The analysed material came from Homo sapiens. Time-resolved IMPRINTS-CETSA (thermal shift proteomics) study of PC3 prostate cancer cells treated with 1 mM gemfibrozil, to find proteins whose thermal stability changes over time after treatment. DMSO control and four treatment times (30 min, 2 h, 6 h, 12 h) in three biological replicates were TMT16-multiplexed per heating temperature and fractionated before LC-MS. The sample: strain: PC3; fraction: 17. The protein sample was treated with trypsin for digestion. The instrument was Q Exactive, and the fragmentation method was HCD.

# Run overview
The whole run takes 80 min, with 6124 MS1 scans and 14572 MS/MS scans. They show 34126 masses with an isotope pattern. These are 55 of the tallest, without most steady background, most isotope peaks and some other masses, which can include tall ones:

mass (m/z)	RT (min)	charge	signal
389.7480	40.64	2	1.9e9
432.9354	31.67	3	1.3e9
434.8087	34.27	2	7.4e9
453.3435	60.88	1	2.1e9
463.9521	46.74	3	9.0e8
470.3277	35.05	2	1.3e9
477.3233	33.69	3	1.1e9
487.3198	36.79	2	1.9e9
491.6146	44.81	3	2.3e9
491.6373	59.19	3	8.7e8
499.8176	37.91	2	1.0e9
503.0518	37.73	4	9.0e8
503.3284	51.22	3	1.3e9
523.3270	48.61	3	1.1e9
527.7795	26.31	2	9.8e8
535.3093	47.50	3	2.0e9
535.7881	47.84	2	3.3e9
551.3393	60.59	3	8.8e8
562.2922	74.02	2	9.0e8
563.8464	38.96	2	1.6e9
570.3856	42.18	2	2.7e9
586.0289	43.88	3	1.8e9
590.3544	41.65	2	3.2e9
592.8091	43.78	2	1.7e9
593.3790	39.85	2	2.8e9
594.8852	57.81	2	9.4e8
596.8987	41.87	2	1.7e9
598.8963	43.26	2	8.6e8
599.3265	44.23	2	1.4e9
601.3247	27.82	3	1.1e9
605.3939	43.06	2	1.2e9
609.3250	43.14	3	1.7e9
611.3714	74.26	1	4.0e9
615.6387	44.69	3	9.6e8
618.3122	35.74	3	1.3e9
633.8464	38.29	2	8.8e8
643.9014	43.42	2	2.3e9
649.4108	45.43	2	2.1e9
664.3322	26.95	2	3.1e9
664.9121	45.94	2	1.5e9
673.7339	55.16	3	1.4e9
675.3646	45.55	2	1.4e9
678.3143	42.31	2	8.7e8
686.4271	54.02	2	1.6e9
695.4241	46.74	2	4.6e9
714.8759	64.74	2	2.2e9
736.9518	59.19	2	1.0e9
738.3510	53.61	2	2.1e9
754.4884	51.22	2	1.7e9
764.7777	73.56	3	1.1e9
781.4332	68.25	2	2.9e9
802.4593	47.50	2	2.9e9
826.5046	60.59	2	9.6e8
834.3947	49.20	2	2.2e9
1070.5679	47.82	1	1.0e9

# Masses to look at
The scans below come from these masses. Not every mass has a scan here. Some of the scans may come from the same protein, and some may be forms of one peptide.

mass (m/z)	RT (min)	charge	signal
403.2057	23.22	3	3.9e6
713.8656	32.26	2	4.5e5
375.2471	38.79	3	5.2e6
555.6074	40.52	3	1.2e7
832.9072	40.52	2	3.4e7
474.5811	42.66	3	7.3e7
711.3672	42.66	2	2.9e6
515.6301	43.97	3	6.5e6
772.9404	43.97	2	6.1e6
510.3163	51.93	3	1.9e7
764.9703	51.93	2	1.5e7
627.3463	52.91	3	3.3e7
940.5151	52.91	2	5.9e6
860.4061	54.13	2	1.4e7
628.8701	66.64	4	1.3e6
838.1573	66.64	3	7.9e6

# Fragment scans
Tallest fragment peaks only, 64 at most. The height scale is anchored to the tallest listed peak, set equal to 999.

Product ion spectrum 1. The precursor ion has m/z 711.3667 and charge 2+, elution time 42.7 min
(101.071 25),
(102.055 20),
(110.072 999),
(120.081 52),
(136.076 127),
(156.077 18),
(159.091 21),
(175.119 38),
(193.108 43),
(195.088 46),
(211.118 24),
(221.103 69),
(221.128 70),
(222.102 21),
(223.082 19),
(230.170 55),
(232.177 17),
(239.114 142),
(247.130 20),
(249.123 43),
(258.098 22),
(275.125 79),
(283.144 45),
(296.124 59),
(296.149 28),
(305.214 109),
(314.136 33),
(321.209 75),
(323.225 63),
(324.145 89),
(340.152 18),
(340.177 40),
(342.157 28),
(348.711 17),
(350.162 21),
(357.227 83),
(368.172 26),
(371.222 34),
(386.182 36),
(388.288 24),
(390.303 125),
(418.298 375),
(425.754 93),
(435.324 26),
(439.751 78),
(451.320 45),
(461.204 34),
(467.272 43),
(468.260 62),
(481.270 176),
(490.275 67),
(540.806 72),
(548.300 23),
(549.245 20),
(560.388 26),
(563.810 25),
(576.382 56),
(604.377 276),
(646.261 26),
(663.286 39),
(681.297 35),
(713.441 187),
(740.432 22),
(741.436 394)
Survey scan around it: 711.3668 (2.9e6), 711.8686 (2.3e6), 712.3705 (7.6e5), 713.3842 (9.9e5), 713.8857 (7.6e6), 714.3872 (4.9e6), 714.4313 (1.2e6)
Matches:
1) (tmtpro)-IWHHTFYN (confidence 95%)
Protein: Actin, cytoplasmic 2 (ACTG1, P63261) (or a close relative)
Ion assignments:
mz,ion
110.072,imm. H
120.081,imm. F
136.076,imm. Y
159.091,imm. W
211.118,int HT-CO
221.103,int HT-H2O
221.128,int TF-CO
239.114,int HT
247.130,int HH-CO
249.123,int TF
275.125,int HH
296.124,y2+
296.149,int WH-CO
305.214,whole tag
324.145,int WH
368.172,int HTF-H2O
386.182,int HTF
390.303,a1+
418.298,b1+
439.751,b4++
461.204,int WHH
481.270,b5-H2O++
490.275,b5++
549.245,int HTFY
563.810,b6++
576.382,a2+
604.377,b2+
663.286,y5-H2O+
681.297,y5+
713.441,a3+
741.436,b3+

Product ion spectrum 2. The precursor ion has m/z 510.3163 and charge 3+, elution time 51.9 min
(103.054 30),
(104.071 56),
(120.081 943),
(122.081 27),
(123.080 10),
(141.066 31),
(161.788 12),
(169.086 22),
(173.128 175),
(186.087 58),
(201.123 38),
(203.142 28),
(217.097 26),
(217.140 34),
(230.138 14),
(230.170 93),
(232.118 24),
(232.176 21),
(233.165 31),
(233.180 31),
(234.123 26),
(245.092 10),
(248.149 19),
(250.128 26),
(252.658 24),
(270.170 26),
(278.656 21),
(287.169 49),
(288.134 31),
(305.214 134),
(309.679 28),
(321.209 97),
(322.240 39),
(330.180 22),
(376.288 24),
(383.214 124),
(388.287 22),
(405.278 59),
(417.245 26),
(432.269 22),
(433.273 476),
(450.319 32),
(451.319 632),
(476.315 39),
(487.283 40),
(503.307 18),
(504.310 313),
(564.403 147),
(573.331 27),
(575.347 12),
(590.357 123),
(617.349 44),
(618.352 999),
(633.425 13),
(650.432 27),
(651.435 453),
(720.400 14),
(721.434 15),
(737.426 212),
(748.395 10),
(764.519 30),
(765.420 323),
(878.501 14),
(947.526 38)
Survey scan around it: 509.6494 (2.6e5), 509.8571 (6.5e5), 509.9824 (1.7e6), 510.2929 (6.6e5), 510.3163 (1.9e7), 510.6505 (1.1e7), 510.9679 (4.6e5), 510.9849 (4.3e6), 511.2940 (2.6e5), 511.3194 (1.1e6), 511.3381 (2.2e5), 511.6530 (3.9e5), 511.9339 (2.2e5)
Matches:
1) (tmtpro)-QANFISIK(tmtpro) (confidence 99%)
Protein: Transitional endoplasmic reticulum ATPase (VCP, P55072)
Ion assignments:
mz,ion
120.081,imm. F
173.128,int IS-CO
186.087,int AN
201.123,int IS
305.214,whole tag
405.278,a1+
433.273,b1+
451.319,y1+
476.315,a2+
487.283,b2-NH3+
504.310,b2+
564.403,y2+
590.357,a3+
618.352,b3+
633.425,y3-H2O+
651.435,y3+
737.426,a4+
748.395,b4-NH3+
764.519,y4+
765.420,b4+
878.501,b5+
947.526,b6-H2O+

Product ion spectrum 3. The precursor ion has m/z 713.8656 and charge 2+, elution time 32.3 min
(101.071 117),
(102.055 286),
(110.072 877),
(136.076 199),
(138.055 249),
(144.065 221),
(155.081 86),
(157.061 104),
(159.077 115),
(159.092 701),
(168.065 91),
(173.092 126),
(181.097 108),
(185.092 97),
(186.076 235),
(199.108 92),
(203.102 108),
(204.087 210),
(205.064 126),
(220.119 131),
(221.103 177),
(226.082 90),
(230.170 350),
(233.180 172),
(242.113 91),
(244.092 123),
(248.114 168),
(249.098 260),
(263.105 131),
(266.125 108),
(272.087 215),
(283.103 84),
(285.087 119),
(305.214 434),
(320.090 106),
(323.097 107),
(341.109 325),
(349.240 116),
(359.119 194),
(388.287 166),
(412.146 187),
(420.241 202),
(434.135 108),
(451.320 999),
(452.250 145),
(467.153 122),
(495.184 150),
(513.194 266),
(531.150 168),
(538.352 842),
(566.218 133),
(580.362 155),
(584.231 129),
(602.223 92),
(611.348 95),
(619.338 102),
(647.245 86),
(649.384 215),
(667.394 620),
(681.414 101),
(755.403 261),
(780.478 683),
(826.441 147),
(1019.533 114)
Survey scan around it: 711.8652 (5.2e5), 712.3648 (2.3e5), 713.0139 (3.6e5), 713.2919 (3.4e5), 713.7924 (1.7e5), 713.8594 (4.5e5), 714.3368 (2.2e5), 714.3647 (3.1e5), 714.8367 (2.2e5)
Matches:
1) M(ox)GDNNVIESK(tmtpro) (confidence 90%)
Protein: Dynactin subunit 6 (DCTN6, O00399)
Ion assignments:
mz,ion
102.055,imm. E
205.064,b2+
305.214,whole tag
320.090,b3+
434.135,b4+
451.320,y1+
531.150,b5-NH3+
538.352,y2+
647.245,b6+
649.384,y3-H2O+
667.394,y3+
780.478,y4+

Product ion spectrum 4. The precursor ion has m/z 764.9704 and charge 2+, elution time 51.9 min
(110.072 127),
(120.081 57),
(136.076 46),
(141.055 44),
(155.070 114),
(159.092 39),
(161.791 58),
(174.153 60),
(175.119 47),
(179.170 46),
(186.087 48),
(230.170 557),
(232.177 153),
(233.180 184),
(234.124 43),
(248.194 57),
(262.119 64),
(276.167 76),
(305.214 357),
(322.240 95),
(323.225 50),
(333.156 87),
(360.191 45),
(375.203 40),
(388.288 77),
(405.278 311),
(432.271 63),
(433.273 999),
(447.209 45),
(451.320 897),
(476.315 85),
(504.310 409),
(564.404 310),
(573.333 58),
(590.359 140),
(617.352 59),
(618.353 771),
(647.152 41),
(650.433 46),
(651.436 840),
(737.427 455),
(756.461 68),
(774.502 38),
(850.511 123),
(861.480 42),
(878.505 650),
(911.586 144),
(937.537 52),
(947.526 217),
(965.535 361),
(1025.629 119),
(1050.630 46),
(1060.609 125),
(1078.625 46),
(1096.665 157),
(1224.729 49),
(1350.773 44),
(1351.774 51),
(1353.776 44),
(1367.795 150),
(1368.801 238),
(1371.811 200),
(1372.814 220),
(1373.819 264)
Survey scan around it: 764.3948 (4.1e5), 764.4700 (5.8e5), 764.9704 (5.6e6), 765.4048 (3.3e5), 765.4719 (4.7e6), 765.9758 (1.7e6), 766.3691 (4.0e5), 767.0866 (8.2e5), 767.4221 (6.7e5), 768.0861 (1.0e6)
Same neutral mass as scan 2, at another charge and at about the same time. Shared peaks include that scan's b1+, b2+, b3+, b5+, y1+, y2+ and y3+.
Matches:
1) (tmtpro)-QANFISIK(tmtpro) (confidence 99%)
Protein: Transitional endoplasmic reticulum ATPase (VCP, P55072)
Ion assignments:
mz,ion
120.081,imm. F
186.087,int AN
234.124,int NF-CO
262.119,int NF
305.214,whole tag
333.156,int ANF
375.203,int NFI
405.278,a1+
433.273,b1+
451.320,y1+
476.315,a2+
504.310,b2+
564.404,y2+
590.359,a3+
618.353,b3+
651.436,y3+
756.461,precursor-NH3++
850.511,a5+
861.480,b5-NH3+
878.505,b5+
911.586,y5+
937.537,a6+
947.526,b6-H2O+
965.535,b6+
1025.629,y6+
1050.630,a7+
1060.609,b7-H2O+
1078.625,b7+
1096.665,y7+

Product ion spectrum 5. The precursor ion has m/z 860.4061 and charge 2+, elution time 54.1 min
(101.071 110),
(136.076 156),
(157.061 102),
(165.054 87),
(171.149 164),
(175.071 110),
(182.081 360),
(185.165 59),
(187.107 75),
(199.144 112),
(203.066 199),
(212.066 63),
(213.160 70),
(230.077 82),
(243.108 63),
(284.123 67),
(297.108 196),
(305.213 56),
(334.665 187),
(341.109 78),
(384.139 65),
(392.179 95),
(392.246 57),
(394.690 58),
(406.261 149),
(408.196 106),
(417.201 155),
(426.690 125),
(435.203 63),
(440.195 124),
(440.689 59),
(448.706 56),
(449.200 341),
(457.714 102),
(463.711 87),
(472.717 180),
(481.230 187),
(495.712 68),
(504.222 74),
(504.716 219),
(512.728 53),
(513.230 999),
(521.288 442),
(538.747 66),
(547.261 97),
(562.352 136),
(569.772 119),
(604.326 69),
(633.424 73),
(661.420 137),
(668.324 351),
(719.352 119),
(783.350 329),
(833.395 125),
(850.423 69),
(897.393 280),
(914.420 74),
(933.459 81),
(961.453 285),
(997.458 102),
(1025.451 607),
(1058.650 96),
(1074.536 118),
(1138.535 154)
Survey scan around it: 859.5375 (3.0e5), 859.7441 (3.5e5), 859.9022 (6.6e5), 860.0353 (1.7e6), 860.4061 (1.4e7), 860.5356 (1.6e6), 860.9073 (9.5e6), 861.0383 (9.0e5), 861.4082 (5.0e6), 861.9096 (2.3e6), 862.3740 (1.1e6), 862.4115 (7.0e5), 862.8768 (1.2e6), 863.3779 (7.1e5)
Matches: no peptide assigned

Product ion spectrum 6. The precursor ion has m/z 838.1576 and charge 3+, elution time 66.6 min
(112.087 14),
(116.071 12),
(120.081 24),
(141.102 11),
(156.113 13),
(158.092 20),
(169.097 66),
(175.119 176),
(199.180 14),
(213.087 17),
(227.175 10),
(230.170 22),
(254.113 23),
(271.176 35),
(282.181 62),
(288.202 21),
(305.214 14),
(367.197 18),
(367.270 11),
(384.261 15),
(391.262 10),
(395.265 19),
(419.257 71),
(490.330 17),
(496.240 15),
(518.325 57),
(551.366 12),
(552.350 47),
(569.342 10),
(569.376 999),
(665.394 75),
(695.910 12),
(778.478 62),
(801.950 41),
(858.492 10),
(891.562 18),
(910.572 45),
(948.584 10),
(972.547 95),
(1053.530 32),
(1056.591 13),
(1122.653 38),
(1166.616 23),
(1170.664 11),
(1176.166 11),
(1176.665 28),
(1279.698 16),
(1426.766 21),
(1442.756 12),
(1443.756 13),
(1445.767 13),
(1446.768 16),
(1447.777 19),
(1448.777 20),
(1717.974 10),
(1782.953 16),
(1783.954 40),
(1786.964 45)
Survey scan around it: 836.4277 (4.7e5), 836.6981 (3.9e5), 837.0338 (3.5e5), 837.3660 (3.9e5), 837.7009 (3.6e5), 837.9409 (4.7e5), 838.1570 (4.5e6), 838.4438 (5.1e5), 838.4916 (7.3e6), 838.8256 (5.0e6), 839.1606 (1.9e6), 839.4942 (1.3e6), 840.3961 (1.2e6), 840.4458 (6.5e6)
Matches:
1) (tmtpro)-NVFIIGATNRPDIIDPAILR (confidence 99%)
Protein: Transitional endoplasmic reticulum ATPase (VCP, P55072)
Ion assignments:
mz,ion
112.087,imm. R-NH3
120.081,imm. F
141.102,int PA-CO
158.092,y1-NH3+
169.097,int PA
175.119,y1+
199.180,int II-CO
213.087,int PD
227.175,int II
271.176,y2-NH3+
282.181,int PAI
288.202,y2+
305.214,whole tag
384.261,y3-NH3+
391.262,a1+
395.265,int PAIL
419.257,b1+
490.330,a2+
518.325,b2+
552.350,y5-NH3+
569.376,y5+
665.394,b3+
695.910,b10++
778.478,b4+
801.950,b12++
858.492,b13++
891.562,b5+
910.572,y8+
948.584,b6+
972.547,b15++
1056.591,b17++
1122.653,y10+
1717.974,y16-NH3+

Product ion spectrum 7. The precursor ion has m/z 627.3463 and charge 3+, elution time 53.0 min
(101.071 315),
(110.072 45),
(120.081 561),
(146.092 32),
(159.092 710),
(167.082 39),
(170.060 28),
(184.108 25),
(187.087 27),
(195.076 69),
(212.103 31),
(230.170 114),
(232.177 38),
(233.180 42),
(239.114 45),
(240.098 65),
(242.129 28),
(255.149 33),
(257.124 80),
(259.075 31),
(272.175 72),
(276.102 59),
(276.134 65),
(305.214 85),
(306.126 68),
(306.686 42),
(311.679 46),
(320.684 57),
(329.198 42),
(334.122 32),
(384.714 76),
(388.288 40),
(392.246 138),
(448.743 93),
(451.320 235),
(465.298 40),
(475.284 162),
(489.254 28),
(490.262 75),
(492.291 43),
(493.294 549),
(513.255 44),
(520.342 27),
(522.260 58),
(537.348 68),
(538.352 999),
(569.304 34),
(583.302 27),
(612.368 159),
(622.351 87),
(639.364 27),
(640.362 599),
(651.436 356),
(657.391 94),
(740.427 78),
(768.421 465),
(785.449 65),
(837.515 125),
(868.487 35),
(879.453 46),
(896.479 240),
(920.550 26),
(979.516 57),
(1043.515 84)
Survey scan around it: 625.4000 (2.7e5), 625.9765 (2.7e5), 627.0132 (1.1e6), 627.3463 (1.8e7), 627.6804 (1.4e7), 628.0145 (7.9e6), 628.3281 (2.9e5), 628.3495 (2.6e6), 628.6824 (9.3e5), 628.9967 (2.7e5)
Matches:
1) (tmtpro)-STFQQM(ox)WISK(tmtpro) (confidence 99%)
Protein: Actin, cytoplasmic 2 (ACTG1, P63261) (or a close relative)
Ion assignments:
mz,ion
101.071,imm. Q
120.081,imm. F
159.092,imm. W
257.124,int QQ
276.102,int QM(ox)
276.134,int FQ
305.214,whole tag
306.126,int M(ox)W-CO
334.122,int M(ox)W
392.246,b1+
451.320,y1+
465.298,a2+
475.284,b2-H2O+
493.294,b2+
520.342,y2-H2O+
538.352,y2+
612.368,a3+
622.351,b3-H2O+
640.362,b3+
651.436,y3+
740.427,a4+
768.421,b4+
837.515,y4+
868.487,a5+
879.453,b5-NH3+
896.479,b5+
920.550,y5-CH4SO+
979.516,b6-CH4SO+
1043.515,b6+

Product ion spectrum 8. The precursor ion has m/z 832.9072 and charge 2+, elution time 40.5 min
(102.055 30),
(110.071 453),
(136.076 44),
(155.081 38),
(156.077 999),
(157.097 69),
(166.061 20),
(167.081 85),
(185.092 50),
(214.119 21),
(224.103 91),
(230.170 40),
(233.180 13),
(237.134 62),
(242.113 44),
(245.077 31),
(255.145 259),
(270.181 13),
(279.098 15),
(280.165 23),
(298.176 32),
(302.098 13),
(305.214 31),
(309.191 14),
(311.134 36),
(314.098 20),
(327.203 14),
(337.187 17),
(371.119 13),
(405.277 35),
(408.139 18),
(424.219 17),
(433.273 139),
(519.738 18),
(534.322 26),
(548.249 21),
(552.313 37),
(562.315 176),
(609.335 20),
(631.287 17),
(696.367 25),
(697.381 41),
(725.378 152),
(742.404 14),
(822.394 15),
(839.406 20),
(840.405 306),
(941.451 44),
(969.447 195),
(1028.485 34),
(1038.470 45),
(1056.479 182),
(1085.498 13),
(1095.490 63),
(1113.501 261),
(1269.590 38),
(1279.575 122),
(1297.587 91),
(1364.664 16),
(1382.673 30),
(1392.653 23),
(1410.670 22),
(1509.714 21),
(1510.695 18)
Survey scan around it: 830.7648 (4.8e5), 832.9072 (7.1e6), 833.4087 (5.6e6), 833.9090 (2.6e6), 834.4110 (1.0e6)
Matches:
1) (tmtpro)-QEYDESGPSIVH (confidence 99%)
Protein: Actin, cytoplasmic 2 (ACTG1, P63261) (or a close relative)
Ion assignments:
mz,ion
102.055,imm. E
110.071,imm. H
136.076,imm. Y
155.081,int GP
156.077,y1+
157.097,int PS-CO
167.081,int PS-H2O
185.092,int PS
224.103,int SGP-H2O
237.134,y2-H2O+
242.113,int SGP
245.077,int DE
255.145,y2+
279.098,int YD
280.165,int PSI-H2O
298.176,int PSI
305.214,whole tag
405.277,a1+
408.139,int EYD
433.273,b1+
534.322,a2+
552.313,y5+
562.315,b2+
609.335,y6+
696.367,y7+
697.381,a3+
725.378,b3+
822.394,b4-H2O+
840.405,b4+
941.451,a5+
969.447,b5+
1028.485,a6+
1038.470,b6-H2O+
1056.479,b6+
1085.498,y10-H2O+
1095.490,b7-H2O+
1113.501,b7+
1269.590,a9+
1279.575,b9-H2O+
1297.587,b9+
1382.673,a10+
1392.653,b10-H2O+
1410.670,b10+

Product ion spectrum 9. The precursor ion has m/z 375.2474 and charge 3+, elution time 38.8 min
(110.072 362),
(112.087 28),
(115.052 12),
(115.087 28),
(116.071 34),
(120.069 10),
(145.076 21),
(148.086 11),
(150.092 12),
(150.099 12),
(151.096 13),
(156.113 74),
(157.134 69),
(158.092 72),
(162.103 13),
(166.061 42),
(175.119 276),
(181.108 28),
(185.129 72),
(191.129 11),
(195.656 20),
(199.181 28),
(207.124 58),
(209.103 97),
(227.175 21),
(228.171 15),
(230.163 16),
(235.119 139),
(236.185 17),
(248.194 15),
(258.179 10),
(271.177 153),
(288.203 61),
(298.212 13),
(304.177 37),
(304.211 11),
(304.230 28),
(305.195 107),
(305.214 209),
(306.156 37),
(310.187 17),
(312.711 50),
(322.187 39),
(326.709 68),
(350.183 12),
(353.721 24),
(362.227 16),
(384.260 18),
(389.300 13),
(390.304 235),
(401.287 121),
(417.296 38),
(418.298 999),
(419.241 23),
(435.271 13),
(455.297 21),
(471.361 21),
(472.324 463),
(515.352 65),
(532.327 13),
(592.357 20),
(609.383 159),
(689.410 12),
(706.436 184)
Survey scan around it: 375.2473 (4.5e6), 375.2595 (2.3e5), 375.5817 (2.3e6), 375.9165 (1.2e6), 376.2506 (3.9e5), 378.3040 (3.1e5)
Matches:
1) (tmtpro)-LPHAILR (confidence 99%)
Protein: Actin, cytoplasmic 2 (ACTG1, P63261) (or a close relative)
Ion assignments:
mz,ion
110.072,imm. H
112.087,imm. R-NH3
157.134,int AI-CO
158.092,y1-NH3+
175.119,y1+
181.108,int HA-CO
185.129,int AI
199.181,int IL-CO
207.124,int PH-CO
209.103,int HA
227.175,int IL
235.119,int PH
271.177,y2-NH3+
288.203,y2+
298.212,int AIL
305.195,y5++
305.214,whole tag
306.156,int PHA
322.187,int HAI
326.709,b3++
353.721,y6++
362.227,b4++
384.260,y3-NH3+
390.304,a1+
401.287,y3+
418.298,b1+
419.241,int PHAI
435.271,int HAIL
455.297,y4-NH3+
472.324,y4+
515.352,b2+
532.327,int PHAIL
592.357,y5-NH3+
609.383,y5+
689.410,y6-NH3+
706.436,y6+

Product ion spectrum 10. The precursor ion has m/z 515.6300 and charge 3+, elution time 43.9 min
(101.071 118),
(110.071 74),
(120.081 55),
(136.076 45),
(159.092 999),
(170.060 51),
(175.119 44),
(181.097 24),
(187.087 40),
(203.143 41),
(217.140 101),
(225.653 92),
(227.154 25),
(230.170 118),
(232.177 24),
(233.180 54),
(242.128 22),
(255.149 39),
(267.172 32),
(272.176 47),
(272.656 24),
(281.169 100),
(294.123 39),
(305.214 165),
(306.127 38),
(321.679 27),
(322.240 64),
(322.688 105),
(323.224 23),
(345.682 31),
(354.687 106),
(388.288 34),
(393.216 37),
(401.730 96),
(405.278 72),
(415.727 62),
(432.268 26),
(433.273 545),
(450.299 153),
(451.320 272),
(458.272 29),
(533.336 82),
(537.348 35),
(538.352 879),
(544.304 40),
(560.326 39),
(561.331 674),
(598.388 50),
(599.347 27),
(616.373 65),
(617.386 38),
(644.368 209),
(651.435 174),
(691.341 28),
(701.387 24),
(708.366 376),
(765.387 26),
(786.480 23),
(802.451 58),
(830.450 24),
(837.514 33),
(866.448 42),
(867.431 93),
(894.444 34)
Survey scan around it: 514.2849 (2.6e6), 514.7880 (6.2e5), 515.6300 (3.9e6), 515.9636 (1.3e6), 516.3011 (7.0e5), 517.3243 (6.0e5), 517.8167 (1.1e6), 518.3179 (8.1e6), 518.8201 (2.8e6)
Against scan 7, this peptide measures about 335.15 Da lighter. Recurring here: scan 7's y1+, y2+, y3+ and y4+. Moved by the same mass: that scan's b4+ to 433.273 (b1+ here), b5+ to 561.331 (b2+ here), b6+ to 708.366 (b3+ here).
Matches:
1) (tmtpro)-QQM(ox)WISK(tmtpro) (confidence 99%)
Protein: Actin, cytoplasmic 2 (ACTG1, P63261) (or a close relative)
Ion assignments:
mz,ion
101.071,imm. Q
159.092,imm. W
305.214,whole tag
405.278,a1+
433.273,b1+
451.320,y1+
533.336,a2+
538.352,y2+
544.304,b2-NH3+
561.331,b2+
644.368,b3-CH4SO+
651.435,y3+
691.341,b3-NH3+
708.366,b3+
830.450,b4-CH4SO+
837.514,y4+
866.448,a4+
894.444,b4+

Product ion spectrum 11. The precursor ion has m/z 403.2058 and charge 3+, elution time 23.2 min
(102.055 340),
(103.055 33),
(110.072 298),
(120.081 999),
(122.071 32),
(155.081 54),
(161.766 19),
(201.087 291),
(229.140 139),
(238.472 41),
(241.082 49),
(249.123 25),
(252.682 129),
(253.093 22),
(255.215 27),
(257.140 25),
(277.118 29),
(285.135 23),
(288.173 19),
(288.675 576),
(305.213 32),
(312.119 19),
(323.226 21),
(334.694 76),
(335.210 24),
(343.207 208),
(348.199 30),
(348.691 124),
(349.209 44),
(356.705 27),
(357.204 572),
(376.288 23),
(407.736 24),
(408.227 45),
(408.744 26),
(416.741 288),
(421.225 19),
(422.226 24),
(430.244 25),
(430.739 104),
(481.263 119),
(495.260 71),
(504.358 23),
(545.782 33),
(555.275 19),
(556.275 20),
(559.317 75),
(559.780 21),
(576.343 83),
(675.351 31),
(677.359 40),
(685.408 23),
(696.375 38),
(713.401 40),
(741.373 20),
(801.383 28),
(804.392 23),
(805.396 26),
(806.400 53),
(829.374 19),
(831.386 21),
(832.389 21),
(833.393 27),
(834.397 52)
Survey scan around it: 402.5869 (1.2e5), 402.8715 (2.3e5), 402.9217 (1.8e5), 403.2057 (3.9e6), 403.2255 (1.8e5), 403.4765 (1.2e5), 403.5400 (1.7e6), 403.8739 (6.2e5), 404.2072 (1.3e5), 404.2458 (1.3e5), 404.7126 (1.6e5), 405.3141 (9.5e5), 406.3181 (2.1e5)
Matches:
1) (tmtpro)-RDHFEEA (confidence 80%)
Protein: Transitional endoplasmic reticulum ATPase (VCP, P55072), if the peptide is right
Ion assignments:
mz,ion
102.055,imm. E
110.072,imm. H
120.081,imm. F
201.087,y2-H2O+
249.123,int FE-CO
253.093,int DH
257.140,int HF-CO
277.118,int FE
285.135,int HF
288.675,b2++
305.213,whole tag
348.199,b3-H2O++
348.691,b3-NH3++
357.204,b3++
422.226,b4-NH3++
430.739,b4++
495.260,b5++
559.317,b2-NH3+
559.780,b6++
576.343,b2+
685.408,a3+
696.375,b3-NH3+
713.401,b3+

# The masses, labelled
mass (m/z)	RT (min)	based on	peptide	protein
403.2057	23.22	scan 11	(tmtpro)-RDHFEEA (uncertain)	VCP, if the peptide is right
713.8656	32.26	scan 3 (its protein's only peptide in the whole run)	M(ox)GDNNVIESK(tmtpro)	DCTN6 (rests on one peptide)
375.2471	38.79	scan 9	(tmtpro)-LPHAILR	ACTG1 (or a close relative)
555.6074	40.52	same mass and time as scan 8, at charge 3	(tmtpro)-QEYDESGPSIVH	ACTG1 (or a close relative)
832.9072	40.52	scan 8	(tmtpro)-QEYDESGPSIVH	ACTG1 (or a close relative)
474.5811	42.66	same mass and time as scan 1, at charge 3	(tmtpro)-IWHHTFYN	ACTG1 (or a close relative)
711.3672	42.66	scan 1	(tmtpro)-IWHHTFYN	ACTG1 (or a close relative)
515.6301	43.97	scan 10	(tmtpro)-QQM(ox)WISK(tmtpro)	ACTG1 (or a close relative)
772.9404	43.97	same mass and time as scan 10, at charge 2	(tmtpro)-QQM(ox)WISK(tmtpro)	ACTG1 (or a close relative)
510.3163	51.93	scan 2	(tmtpro)-QANFISIK(tmtpro)	VCP
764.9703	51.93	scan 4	(tmtpro)-QANFISIK(tmtpro)	VCP
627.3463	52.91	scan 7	(tmtpro)-STFQQM(ox)WISK(tmtpro)	ACTG1 (or a close relative)
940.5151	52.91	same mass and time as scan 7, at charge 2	(tmtpro)-STFQQM(ox)WISK(tmtpro)	ACTG1 (or a close relative)
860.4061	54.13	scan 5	unassigned	-
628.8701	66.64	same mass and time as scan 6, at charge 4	(tmtpro)-NVFIIGATNRPDIIDPAILR	VCP
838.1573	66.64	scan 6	(tmtpro)-NVFIIGATNRPDIIDPAILR	VCP

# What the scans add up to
- Scans 1, 7, 8, 9 and 10: 5 peptides of Actin, cytoplasmic 2 (ACTG1, P63261). These scans cover residues 85-92, 171-177 and 350-371 of its 375 residues. Each could also come from a close relative.
- Scans 2, 4 and 6: 2 peptides of Transitional endoplasmic reticulum ATPase (VCP, P55072). These scans cover residues 536-543 and 616-635 of its 806 residues. Scan 11 may belong here too.